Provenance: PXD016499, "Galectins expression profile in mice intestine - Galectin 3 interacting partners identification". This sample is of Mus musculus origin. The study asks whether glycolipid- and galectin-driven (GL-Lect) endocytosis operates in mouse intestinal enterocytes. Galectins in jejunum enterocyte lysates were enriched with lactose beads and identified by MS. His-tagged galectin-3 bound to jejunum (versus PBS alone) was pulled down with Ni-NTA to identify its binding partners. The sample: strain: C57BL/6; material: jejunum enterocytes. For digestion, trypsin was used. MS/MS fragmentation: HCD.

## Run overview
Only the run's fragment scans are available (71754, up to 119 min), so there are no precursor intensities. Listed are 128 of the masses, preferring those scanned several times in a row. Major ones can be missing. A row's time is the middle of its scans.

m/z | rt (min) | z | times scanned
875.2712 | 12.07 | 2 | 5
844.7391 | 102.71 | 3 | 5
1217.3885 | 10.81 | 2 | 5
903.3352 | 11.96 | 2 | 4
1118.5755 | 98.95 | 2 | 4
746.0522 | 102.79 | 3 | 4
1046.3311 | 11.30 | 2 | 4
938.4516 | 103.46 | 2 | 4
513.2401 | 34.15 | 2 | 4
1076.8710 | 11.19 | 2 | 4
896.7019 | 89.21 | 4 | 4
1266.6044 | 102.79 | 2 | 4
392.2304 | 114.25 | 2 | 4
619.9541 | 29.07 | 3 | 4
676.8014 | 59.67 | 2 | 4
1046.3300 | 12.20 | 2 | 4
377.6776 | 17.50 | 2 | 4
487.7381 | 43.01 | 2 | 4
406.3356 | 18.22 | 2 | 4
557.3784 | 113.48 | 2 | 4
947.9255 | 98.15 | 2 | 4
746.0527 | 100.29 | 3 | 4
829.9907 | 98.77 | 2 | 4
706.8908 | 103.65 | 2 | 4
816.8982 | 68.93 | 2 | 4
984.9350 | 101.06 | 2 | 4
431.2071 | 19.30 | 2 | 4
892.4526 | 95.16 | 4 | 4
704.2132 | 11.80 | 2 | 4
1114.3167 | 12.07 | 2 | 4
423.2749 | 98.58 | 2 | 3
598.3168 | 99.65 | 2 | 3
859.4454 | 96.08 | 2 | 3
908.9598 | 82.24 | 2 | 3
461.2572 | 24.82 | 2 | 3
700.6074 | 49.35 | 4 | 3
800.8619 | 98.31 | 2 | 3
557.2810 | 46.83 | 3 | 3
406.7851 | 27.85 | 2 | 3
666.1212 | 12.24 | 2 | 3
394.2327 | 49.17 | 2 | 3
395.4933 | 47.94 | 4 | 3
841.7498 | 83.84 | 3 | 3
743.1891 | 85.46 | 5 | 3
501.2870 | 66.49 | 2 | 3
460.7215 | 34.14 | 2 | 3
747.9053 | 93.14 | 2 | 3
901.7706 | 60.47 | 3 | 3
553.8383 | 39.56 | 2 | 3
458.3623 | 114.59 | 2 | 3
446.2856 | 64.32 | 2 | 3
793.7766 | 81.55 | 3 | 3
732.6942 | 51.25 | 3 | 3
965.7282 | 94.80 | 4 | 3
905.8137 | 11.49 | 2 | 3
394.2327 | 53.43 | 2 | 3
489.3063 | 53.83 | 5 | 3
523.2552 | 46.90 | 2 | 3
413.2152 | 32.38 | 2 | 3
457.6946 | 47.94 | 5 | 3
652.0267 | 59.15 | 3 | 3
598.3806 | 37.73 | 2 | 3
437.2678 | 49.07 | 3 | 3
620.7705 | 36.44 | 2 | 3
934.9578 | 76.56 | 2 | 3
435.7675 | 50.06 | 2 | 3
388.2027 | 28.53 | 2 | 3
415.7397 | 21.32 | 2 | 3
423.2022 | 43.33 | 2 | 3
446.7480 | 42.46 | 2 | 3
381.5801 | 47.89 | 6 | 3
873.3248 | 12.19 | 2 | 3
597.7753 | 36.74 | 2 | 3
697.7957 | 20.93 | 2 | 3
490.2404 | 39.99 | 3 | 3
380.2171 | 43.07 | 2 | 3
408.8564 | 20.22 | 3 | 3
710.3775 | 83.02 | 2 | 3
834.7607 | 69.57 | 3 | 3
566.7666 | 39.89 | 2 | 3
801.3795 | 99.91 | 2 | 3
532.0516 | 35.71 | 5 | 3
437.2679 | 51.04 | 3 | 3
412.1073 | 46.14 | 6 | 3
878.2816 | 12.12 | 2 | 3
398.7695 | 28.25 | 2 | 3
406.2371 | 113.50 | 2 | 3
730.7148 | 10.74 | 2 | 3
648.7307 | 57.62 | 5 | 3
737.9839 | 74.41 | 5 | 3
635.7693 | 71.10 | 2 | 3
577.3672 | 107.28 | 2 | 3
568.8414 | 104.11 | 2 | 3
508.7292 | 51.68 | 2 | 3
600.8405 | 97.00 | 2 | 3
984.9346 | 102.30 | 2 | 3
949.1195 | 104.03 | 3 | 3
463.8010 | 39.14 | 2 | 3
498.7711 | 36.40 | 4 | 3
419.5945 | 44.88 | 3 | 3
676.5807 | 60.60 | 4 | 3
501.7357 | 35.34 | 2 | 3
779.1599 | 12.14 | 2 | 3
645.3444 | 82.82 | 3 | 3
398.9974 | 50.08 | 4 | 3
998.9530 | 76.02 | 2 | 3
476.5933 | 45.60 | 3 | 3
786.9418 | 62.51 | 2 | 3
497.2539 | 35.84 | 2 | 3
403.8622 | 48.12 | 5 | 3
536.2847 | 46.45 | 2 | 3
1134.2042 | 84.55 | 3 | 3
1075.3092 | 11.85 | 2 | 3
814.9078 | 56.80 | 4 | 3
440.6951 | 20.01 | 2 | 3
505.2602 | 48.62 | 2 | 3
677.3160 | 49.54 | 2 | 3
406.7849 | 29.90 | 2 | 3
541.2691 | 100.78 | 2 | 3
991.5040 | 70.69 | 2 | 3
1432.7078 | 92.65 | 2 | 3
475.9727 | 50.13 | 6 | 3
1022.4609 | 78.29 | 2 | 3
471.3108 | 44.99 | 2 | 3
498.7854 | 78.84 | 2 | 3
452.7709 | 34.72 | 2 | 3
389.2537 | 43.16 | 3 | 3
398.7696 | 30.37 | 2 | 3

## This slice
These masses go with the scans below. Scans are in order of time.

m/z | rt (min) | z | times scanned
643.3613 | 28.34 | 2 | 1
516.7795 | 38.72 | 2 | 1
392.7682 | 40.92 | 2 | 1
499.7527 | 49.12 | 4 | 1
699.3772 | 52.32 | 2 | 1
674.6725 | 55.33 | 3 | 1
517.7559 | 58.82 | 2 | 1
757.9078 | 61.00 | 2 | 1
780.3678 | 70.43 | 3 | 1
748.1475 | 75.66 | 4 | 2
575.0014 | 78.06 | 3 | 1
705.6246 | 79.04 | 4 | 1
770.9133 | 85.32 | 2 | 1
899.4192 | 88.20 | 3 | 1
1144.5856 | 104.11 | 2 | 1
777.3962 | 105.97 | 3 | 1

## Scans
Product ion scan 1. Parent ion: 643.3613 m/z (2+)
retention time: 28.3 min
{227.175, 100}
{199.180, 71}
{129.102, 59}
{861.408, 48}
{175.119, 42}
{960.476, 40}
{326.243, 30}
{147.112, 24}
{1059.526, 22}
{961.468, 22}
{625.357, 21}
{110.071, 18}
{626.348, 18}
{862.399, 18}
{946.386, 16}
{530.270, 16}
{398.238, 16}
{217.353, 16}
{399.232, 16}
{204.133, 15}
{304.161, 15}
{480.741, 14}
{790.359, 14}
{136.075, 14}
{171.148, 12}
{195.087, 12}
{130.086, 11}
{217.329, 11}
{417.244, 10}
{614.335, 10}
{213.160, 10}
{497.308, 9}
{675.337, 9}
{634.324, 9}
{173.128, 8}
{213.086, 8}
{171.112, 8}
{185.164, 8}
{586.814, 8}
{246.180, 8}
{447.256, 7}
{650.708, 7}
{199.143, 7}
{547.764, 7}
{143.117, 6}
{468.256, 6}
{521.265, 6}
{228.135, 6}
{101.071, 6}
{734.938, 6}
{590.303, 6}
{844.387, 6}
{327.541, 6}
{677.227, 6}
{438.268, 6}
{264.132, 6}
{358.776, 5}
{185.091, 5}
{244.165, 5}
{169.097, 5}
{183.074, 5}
Possible identities: {"ILVVADNNKDGK": "99%"}
Peaks accounted for: 129.10 [y1-H2O], 130.09 [y1-NH3], 143.12 [internal-VA-CO], 147.11 [y1], 171.11 [internal-VA], 171.15 [internal-VV-CO], 185.16 [internal-LV-CO], 199.14 [internal-VV], 199.18 [a2], 204.13 [y2], 213.16 [internal-LV], 227.18 [b2], 326.24 [b3], 447.26 [y4], 480.74 [y9++], 521.27 [y10-H2O++], 530.27 [y10++], 586.81 [y11++], 675.34 [y6], 790.36 [y7], 844.39 [y8-NH3], 861.41 [y8], 960.48 [y9], 1059.53 [y10]

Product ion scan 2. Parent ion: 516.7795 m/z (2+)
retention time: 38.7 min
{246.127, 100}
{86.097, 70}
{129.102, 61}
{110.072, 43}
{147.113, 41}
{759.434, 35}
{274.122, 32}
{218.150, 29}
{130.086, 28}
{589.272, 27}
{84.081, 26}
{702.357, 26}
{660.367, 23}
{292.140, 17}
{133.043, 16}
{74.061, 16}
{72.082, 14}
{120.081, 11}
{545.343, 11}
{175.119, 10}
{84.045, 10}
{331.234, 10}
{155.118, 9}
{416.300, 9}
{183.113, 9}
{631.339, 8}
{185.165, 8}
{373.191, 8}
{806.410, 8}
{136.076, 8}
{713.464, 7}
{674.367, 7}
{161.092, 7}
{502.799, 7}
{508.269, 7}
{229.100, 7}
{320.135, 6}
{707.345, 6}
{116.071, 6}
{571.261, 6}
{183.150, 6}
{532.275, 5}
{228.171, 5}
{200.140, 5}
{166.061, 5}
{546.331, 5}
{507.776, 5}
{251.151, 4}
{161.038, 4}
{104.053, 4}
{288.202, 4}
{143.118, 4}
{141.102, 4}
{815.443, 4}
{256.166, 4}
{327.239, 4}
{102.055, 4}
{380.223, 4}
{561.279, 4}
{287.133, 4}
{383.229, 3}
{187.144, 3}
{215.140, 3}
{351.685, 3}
Possible identities: {"C(cam)LVDELRK": "99%"}
Peaks accounted for: 72.08 [immonium V], 84.05 [immonium E-H2O], 84.08 [immonium K-NH3], 86.10 [immonium L/I], 102.06 [immonium E], 129.10 [y1-H2O], 130.09 [y1-NH3], 133.04 [a1], 147.11 [y1], 246.13 [a2], 274.12 [b2], 373.19 [b3], 380.22 [y6++], 416.30 [y3], 507.78 [precursor-H2O++], 508.27 [precursor-NH3++], 545.34 [y4], 660.37 [y5], 759.43 [y6]

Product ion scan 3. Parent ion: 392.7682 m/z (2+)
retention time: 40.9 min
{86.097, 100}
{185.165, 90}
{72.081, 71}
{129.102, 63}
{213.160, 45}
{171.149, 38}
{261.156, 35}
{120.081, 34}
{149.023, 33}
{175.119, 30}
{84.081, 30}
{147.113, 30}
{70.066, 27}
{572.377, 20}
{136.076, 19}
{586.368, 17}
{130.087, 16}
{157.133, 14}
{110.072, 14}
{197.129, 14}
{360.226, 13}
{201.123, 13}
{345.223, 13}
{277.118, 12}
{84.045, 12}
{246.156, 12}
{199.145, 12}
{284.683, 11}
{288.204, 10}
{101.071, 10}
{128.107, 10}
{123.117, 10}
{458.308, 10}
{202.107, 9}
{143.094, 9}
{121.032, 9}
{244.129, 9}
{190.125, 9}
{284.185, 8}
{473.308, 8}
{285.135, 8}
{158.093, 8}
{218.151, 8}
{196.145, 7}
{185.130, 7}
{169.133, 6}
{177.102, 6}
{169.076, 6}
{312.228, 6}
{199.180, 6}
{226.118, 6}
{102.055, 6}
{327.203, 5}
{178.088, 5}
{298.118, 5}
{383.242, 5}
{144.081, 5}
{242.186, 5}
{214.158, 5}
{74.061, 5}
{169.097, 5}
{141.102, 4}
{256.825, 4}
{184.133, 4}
Possible identities: {"VIVLVNK": "95%"}
Peaks accounted for: 72.08 [immonium V], 84.08 [immonium K-NH3], 86.10 [immonium L/I], 129.10 [y1-H2O], 130.09 [y1-NH3], 147.11 [y1], 185.17 [a2], 213.16 [b2], 244.13 [y2-NH3], 261.16 [y2], 312.23 [b3], 327.20 [internal-LVN], 360.23 [y3], 473.31 [y4], 572.38 [y5]

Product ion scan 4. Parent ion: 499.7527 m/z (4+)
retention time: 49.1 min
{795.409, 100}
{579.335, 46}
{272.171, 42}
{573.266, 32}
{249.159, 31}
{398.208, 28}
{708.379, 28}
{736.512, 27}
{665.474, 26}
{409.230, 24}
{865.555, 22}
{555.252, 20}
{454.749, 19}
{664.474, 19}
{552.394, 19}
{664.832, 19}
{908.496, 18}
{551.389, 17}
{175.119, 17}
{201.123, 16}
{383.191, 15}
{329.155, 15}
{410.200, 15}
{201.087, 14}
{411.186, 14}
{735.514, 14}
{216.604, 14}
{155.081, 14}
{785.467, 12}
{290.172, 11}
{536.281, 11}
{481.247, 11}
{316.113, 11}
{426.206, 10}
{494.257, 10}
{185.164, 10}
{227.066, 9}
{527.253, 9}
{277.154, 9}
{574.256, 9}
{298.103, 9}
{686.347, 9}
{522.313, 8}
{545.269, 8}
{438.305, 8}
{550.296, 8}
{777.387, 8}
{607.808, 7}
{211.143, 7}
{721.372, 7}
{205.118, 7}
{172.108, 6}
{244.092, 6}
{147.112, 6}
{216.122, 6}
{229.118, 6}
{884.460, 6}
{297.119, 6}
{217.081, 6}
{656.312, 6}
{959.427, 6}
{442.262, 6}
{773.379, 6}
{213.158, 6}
Possible identities: {"RGDPELNDTDRIYYLR": "90%"}
Peaks accounted for: 175.12 [y1], 329.16 [b3], 426.21 [b4], 442.26 [y6++], 481.25 [y11+++], 527.25 [a5], 550.30 [y8++], 555.25 [b5], 607.81 [y9++], 656.31 [y10-NH3++], 664.83 [y10++], 721.37 [y11++], 773.38 [b13++], 777.39 [y12-NH3++]
Likely also present: QADLYISEGLHPR [z=3] - 272.17 [y2], 409.23 [y3], 522.31 [y4], 579.34 [y5], 708.38 [y6], 795.41 [y7], 908.50 [y8]

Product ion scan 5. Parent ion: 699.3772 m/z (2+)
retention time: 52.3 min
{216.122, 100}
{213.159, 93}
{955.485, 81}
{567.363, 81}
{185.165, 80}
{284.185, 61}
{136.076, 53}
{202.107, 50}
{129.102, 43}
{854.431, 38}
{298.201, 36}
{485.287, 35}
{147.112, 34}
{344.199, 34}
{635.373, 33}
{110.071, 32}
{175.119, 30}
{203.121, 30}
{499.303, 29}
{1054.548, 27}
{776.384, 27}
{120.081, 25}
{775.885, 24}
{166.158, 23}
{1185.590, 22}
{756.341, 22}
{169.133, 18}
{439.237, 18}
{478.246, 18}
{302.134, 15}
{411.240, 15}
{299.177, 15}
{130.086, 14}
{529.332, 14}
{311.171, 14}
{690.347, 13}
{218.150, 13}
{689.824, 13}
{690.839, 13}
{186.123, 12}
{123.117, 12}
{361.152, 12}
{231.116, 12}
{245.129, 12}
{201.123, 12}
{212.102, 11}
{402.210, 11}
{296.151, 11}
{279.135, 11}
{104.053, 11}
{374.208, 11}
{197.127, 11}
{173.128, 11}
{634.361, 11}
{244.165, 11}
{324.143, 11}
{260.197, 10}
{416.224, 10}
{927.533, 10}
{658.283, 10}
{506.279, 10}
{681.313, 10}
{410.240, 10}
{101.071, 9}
Possible identities: {"VIMVTGDH(ox)PITAK": "70%", "anything else": "30%"}
Peaks accounted for: 104.05 [immonium M], 110.07 [immonium H], 129.10 [y1-H2O], 130.09 [y1-NH3], 147.11 [y1], 185.17 [a2], 201.12 [y2-NH3], 213.16 [b2], 218.15 [y2], 344.20 [b3], 478.25 [y9++], 529.33 [y5], 854.43 [y8], 955.49 [y9], 1054.55 [y10], 1185.59 [y11]

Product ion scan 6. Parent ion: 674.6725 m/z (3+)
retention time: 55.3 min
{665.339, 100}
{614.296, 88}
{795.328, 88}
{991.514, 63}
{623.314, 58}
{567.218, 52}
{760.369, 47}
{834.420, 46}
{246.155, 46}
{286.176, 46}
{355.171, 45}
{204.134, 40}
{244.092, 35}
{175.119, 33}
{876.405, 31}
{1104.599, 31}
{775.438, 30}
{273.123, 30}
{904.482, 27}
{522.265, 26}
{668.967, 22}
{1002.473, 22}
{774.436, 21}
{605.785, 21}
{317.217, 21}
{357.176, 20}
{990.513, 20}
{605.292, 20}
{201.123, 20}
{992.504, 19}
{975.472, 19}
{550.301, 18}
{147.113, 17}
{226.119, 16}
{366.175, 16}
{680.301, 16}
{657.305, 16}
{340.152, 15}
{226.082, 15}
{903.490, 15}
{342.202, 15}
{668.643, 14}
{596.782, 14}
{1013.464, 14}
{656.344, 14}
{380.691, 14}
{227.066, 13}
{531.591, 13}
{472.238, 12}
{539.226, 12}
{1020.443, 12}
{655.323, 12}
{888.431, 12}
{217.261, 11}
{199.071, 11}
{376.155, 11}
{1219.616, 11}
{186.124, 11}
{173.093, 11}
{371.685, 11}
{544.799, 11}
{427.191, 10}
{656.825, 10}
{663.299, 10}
Possible identities: no peptide assigned

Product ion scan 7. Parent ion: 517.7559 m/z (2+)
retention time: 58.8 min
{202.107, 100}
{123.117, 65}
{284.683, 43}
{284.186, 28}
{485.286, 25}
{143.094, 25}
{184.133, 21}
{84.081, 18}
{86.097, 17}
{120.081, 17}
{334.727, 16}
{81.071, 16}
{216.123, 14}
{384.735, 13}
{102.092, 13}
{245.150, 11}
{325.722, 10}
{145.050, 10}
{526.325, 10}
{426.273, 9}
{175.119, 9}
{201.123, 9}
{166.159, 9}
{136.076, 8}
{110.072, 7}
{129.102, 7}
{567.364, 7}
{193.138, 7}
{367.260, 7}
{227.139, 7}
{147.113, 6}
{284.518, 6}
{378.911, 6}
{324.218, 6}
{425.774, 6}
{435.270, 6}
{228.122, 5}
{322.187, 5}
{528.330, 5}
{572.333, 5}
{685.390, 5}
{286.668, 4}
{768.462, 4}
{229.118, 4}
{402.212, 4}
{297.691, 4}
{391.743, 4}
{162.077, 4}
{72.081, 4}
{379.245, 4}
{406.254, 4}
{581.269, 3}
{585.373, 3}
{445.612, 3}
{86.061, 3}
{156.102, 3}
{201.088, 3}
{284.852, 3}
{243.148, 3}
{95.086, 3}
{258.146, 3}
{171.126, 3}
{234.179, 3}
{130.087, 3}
Possible identities: {"EDAFHIFR": "90%"}
Peaks accounted for: 86.10 [immonium L/I], 110.07 [immonium H], 120.08 [immonium F], 175.12 [y1], 286.67 [y4++], 322.19 [y2], 435.27 [y3], 572.33 [y4]

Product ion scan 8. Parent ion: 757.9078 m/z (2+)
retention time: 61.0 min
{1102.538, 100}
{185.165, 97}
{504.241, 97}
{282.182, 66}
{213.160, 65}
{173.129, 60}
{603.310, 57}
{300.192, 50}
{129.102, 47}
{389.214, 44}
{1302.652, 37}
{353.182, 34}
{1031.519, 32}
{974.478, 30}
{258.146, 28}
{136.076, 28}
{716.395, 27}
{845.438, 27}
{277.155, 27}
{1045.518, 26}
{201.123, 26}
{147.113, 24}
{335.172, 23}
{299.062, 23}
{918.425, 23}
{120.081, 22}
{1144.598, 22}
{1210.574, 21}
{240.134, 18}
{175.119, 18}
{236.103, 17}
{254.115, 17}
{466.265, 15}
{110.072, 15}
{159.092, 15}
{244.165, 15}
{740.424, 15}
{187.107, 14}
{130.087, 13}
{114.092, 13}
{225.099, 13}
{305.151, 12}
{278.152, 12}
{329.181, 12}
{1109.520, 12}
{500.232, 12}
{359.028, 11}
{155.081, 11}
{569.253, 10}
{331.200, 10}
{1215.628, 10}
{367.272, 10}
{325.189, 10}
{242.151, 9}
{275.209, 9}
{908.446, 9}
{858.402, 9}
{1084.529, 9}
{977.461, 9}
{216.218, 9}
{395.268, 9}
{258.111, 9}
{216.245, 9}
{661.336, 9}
Possible identities: {"LVSIGAEEIVDGNAK": "99%"}
Peaks accounted for: 129.10 [y1-H2O], 130.09 [y1-NH3], 147.11 [y1], 185.17 [a2], 187.11 [internal-VS], 201.12 [y2-NH3], 213.16 [b2], 240.13 [internal-SIG-H2O], 242.15 [internal-IGA], 258.11 [internal-GAE], 258.15 [internal-SIG], 282.18 [b3-H2O], 300.19 [b3], 329.18 [internal-SIGA], 389.21 [y4], 395.27 [b4-H2O], 504.24 [y5], 603.31 [y6], 716.40 [y7], 845.44 [y8], 974.48 [y9], 1045.52 [y10], 1084.53 [y11-H2O], 1102.54 [y11], 1215.63 [y12], 1302.65 [y13]

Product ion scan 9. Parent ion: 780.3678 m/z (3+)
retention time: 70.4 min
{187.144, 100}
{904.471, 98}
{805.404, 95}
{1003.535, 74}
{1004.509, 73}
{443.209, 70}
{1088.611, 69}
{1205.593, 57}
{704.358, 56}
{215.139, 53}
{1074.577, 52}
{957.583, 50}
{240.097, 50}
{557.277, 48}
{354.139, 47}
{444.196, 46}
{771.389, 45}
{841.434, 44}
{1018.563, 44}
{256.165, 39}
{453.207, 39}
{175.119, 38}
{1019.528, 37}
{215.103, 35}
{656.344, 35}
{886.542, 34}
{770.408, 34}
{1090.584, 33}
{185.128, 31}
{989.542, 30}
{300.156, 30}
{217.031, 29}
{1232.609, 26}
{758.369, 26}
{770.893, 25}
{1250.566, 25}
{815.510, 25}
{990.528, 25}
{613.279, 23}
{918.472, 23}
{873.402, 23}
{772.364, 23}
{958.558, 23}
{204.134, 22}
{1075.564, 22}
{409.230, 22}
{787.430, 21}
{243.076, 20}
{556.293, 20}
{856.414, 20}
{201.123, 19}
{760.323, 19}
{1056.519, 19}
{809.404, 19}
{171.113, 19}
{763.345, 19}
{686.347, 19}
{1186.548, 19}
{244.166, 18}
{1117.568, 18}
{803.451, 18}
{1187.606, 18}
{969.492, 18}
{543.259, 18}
Possible identities: {"TIIDMSSANGVDYVIM(ox)GM(ox)PHR": "90%"}
Peaks accounted for: 175.12 [y1], 187.14 [a2], 215.14 [b2], 409.23 [y3], 613.28 [y5], 760.32 [y6], 809.40 [y7-CH4SO], 873.40 [y7], 1186.55 [b12-H2O], 1250.57 [y10]
Likely also present: LGEWAVVTGGTDGIGK [z=2] - 171.11 [b2], 204.13 [y2], 300.16 [b3], 656.34 [b6], 704.36 [y8], 805.40 [y9], 904.47 [y10], 1003.54 [y11], 1074.58 [y12]

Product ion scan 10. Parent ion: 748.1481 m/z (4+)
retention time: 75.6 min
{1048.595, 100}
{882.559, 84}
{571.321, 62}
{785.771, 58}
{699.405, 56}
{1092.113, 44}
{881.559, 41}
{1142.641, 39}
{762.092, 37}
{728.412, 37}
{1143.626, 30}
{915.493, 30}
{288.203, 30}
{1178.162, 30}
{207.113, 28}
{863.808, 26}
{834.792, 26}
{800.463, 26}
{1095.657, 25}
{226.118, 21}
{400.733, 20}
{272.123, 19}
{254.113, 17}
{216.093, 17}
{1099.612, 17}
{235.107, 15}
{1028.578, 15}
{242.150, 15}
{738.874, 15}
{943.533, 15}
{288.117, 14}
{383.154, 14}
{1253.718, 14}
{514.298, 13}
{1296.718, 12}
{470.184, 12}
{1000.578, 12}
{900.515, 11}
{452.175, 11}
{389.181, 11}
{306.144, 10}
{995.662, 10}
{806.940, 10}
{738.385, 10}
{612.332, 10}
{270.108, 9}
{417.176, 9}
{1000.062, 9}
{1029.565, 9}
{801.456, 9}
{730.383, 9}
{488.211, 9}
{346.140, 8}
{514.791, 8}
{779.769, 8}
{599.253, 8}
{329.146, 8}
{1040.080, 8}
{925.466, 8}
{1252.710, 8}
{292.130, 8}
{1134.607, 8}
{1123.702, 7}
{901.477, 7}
Possible identities: {"EAAESFATSPLSYRPVAIALDTKGPEIR": "99%"}
Peaks accounted for: 207.11 [internal-SF-CO], 235.11 [internal-SF], 254.11 [b3-H2O], 270.11 [internal-AES-H2O], 272.12 [b3], 288.12 [internal-AES], 288.20 [y2], 306.14 [internal-SFA], 383.15 [b4-H2O], 400.73 [y7++], 470.18 [b5-H2O], 514.30 [y4], 514.79 [y9++], 571.32 [y5], 699.41 [y6], 728.41 [y20+++], 762.09 [y21+++], 785.77 [y22+++], 800.46 [y7], 834.79 [y23+++], 863.81 [y24+++], 901.48 [b26+++], 915.49 [y8], 943.53 [y17++], 1000.06 [y18++], 1028.58 [y9], 1040.08 [y19-NH3++], 1048.60 [y19++], 1092.11 [y20++], 1099.61 [y10], 1142.64 [y21++], 1178.16 [y22++]

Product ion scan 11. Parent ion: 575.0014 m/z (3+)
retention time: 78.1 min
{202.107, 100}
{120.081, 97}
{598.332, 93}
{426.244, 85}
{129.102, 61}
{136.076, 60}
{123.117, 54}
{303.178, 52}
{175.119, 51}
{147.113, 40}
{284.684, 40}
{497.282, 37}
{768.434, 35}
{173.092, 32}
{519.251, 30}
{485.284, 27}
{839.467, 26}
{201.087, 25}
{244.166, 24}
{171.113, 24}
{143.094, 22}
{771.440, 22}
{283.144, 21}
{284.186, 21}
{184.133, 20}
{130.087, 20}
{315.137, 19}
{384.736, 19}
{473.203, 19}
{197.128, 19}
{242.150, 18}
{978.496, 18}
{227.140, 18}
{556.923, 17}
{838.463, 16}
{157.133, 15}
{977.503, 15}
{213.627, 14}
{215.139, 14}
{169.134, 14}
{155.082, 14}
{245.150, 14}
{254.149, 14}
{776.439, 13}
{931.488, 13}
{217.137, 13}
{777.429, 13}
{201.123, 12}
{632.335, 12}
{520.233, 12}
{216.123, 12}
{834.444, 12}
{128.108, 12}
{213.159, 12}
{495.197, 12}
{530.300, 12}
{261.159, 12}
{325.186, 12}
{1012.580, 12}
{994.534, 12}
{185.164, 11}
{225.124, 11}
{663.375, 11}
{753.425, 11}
Possible identities: {"(ac)-AKPVVSFIAGITAPPGR": "75%", "AK(ac)PVVSFIAGITAPPGR": "5%", "anything else": "20%"}
Peaks accounted for (best match): 120.08 [immonium F], 175.12 [y1], 213.63 [y4++], 225.12 [b2-NH3], 242.15 [b2], 426.24 [y4], 497.28 [y5], 530.30 [internal-PVVSF], 598.33 [y6], 753.43 [b7-H2O], 768.43 [y8], 771.44 [b7], 839.47 [y9], 1012.58 [b10]

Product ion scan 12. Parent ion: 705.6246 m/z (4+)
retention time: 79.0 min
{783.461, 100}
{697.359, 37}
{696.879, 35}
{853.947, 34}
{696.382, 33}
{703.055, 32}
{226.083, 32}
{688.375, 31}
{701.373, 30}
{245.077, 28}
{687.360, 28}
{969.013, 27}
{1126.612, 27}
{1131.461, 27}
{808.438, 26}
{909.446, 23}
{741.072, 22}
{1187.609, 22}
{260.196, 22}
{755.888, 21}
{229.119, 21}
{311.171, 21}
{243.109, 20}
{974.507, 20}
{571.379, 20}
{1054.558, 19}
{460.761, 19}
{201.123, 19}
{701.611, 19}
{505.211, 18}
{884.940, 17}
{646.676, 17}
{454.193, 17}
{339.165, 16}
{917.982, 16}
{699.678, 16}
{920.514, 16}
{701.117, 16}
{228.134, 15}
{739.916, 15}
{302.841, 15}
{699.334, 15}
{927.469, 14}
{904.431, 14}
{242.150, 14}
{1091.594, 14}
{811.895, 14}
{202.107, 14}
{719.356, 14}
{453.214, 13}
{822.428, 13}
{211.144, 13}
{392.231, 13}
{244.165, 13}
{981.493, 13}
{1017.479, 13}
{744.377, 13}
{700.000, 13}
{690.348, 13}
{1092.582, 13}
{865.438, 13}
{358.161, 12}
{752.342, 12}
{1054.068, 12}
Possible identities: {"QNLDELGIGTYHNIAFIHPDTPIIK": "90%"}
Peaks accounted for: 226.08 [b2-NH3], 228.13 [internal-GIG], 243.11 [b2], 260.20 [y2], 339.17 [b3-NH3], 358.16 [internal-LDE], 392.23 [y7++], 453.21 [b4-H2O], 454.19 [b4-NH3], 460.76 [y8++], 571.38 [y5], 701.12 [precursor-H2O++++], 701.37 [precursor-NH3++++], 703.06 [y19+++], 739.92 [y13++], 783.46 [y7], 808.44 [y14++], 811.90 [b15-NH3++], 865.44 [b8-H2O], 884.94 [b16-H2O++], 920.51 [y8], 969.01 [y17++], 1054.07 [y19++]

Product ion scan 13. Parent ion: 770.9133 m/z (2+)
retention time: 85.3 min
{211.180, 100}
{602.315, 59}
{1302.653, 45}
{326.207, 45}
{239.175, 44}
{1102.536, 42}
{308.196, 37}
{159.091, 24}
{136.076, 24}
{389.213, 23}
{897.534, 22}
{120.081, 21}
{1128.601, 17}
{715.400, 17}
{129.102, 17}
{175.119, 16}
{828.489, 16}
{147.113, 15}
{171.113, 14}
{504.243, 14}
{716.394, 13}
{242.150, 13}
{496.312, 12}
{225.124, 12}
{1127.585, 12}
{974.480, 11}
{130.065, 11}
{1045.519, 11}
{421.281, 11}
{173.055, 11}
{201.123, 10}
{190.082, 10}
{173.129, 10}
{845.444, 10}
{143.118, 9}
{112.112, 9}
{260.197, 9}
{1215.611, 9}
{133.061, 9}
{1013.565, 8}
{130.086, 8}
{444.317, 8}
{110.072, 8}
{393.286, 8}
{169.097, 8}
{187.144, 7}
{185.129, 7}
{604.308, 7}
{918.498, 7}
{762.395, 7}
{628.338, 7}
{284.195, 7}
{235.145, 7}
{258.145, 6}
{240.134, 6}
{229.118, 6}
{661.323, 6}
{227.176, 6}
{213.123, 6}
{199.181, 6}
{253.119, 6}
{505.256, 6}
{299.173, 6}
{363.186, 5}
Relative to scan 8, the neutral mass is about 26.01 Da heavier. Shared peaks include that scan's y5, y7, y8, y9, y10, y11, y12 and y13. Moved by the same mass: scan 8's b2 to 239.18, b3 to 326.21.
Possible identities: {"(+26)-LVSIGAEEIVDGNAK": "85%", "anything else": "15%"}
Peaks accounted for: 112.11 [a1], 129.10 [y1-H2O], 130.09 [y1-NH3], 143.12 [internal-IG-CO], 147.11 [y1], 171.11 [internal-IG], 173.06 [internal-DG], 201.12 [y2-NH3], 211.18 [a2], 239.18 [b2], 240.13 [internal-SIG-H2O], 242.15 [internal-IGA], 258.15 [internal-SIG], 308.20 [b3-H2O], 326.21 [b3], 389.21 [y4], 421.28 [b4-H2O], 496.31 [b5], 504.24 [y5], 716.39 [y7], 762.40 [precursor-NH3++], 845.44 [y8], 974.48 [y9], 1045.52 [y10], 1102.54 [y11], 1215.61 [y12], 1302.65 [y13]

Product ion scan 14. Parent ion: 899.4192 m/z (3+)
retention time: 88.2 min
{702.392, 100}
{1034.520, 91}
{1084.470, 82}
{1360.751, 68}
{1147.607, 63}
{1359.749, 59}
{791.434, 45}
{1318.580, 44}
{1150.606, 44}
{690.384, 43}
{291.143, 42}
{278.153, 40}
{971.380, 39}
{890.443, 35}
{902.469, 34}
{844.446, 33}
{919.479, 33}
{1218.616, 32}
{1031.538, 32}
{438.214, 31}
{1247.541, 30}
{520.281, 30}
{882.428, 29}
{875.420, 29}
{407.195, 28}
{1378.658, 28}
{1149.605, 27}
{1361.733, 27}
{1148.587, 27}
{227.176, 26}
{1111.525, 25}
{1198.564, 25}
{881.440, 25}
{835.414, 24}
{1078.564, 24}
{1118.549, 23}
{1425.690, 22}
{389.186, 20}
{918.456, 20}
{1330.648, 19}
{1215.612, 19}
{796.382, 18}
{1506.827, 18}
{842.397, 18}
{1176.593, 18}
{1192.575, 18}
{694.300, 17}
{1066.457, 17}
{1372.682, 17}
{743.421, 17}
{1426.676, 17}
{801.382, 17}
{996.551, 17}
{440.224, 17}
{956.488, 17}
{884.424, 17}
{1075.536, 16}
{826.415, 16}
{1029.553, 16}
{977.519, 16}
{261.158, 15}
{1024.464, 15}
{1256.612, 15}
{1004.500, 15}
Possible identities: {"TATN(deam)GHC(cam)IDIYAC(cam)ALDQTGLLEMK": "85%", "anything else": "15%"}
Peaks accounted for: 278.15 [y2], 389.19 [y3-H2O], 407.20 [y3], 520.28 [y4], 690.38 [y6], 791.43 [y7], 902.47 [y8-NH3], 919.48 [y8], 971.38 [b9], 1034.52 [y9], 1066.46 [b10-H2O], 1084.47 [b10], 1147.61 [y10], 1218.62 [y11], 1247.54 [b11], 1318.58 [b12], 1378.66 [y12]

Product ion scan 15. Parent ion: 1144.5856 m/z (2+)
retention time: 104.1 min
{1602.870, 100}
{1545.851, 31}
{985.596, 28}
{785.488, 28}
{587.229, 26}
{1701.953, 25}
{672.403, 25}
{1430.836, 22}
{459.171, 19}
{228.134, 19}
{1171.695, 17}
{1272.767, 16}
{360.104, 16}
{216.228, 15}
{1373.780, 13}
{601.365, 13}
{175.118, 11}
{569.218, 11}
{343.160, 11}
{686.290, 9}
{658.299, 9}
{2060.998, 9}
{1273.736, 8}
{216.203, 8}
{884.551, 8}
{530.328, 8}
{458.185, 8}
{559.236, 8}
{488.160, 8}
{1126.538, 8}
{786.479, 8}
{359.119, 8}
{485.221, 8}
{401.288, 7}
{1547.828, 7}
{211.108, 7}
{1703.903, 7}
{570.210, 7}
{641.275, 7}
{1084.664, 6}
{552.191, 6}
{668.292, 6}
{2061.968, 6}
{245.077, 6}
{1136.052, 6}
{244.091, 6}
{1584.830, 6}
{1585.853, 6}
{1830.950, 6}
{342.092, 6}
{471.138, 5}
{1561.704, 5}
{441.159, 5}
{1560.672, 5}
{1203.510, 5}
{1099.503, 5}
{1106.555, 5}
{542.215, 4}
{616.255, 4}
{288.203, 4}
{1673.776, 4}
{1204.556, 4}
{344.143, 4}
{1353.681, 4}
Possible identities: {"VQDDEVGDGTTSVTVLAAELLR": "99%"}
Peaks accounted for: 175.12 [y1], 211.11 [b2-NH3], 228.13 [b2], 244.09 [internal-QD], 245.08 [internal-DE], 288.20 [y2], 342.09 [internal-DDE-H2O], 343.16 [b3], 344.14 [internal-DEV], 359.12 [internal-QDD], 360.10 [internal-DDE], 401.29 [y3], 441.16 [b4-NH3], 458.19 [b4], 459.17 [internal-DDEV], 488.16 [internal-QDDE], 530.33 [y4], 559.24 [a5], 569.22 [b5-H2O], 570.21 [b5-NH3], 587.23 [b5], 601.37 [y5], 658.30 [a6], 668.29 [b6-H2O], 672.40 [y6], 686.29 [b6], 785.49 [y7], 884.55 [y8], 985.60 [y9], 1084.66 [y10], 1136.05 [precursor-NH3++], 1171.70 [y11], 1272.77 [y12], 1373.78 [y13], 1430.84 [y14], 1545.85 [y15], 1584.83 [y16-H2O], 1585.85 [y16-NH3], 1602.87 [y16], 1701.95 [y17], 1830.95 [y18], 2061.00 [y20]

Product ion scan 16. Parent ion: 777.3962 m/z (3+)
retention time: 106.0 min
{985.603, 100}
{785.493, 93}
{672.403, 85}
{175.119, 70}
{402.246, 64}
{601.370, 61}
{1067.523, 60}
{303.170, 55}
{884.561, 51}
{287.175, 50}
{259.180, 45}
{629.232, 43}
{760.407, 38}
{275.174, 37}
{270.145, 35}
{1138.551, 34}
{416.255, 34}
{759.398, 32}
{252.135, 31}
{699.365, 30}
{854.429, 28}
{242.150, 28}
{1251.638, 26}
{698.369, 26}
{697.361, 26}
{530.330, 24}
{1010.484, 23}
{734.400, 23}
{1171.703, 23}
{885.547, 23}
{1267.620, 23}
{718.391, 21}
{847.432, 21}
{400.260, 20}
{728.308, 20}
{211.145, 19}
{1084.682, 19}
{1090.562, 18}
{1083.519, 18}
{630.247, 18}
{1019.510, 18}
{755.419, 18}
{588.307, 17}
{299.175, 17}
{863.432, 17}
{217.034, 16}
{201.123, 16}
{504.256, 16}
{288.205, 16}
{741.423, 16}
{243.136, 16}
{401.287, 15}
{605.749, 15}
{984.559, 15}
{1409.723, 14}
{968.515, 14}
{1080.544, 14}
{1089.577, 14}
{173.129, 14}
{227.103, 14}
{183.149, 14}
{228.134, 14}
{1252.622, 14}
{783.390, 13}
Against scan 15, this peptide measures about 42.01 Da heavier. The peaks in common include scan 15's y4, y5, y6, y7, y8, y9, y10 and y11. Moved by the same mass: that scan's b2 to 270.15, b6 to 728.31.
Possible identities: {"(ac)-VQDDEVGDGTTSVTVLAAELLR": "80%", "anything else": "20%"}
Peaks accounted for: 175.12 [y1], 242.15 [a2], 252.14 [b2-H2O], 270.15 [b2], 288.21 [y2], 401.29 [y3], 530.33 [y4], 601.37 [y5], 672.40 [y6], 728.31 [b6], 785.49 [y7], 884.56 [y8], 985.60 [y9], 1084.68 [y10], 1171.70 [y11]

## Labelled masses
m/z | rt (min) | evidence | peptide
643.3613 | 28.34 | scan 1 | ILVVADNNKDGK
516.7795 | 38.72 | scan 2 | C(cam)LVDELRK
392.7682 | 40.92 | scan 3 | VIVLVNK
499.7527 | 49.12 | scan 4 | RGDPELNDTDRIYYLR
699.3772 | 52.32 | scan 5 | VIMVTGDH(ox)PITAK (uncertain)
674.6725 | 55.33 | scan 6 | unknown
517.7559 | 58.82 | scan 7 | EDAFHIFR
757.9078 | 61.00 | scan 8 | LVSIGAEEIVDGNAK
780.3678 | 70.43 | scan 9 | TIIDMSSANGVDYVIM(ox)GM(ox)PHR
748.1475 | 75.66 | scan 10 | EAAESFATSPLSYRPVAIALDTKGPEIR
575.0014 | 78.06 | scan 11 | (ac)-AKPVVSFIAGITAPPGR (uncertain)
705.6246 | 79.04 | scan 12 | QNLDELGIGTYHNIAFIHPDTPIIK
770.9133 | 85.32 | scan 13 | (+26)-LVSIGAEEIVDGNAK
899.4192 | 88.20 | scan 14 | TATN(deam)GHC(cam)IDIYAC(cam)ALDQTGLLEMK
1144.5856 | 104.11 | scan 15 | VQDDEVGDGTTSVTVLAAELLR
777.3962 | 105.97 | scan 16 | (ac)-VQDDEVGDGTTSVTVLAAELLR (uncertain)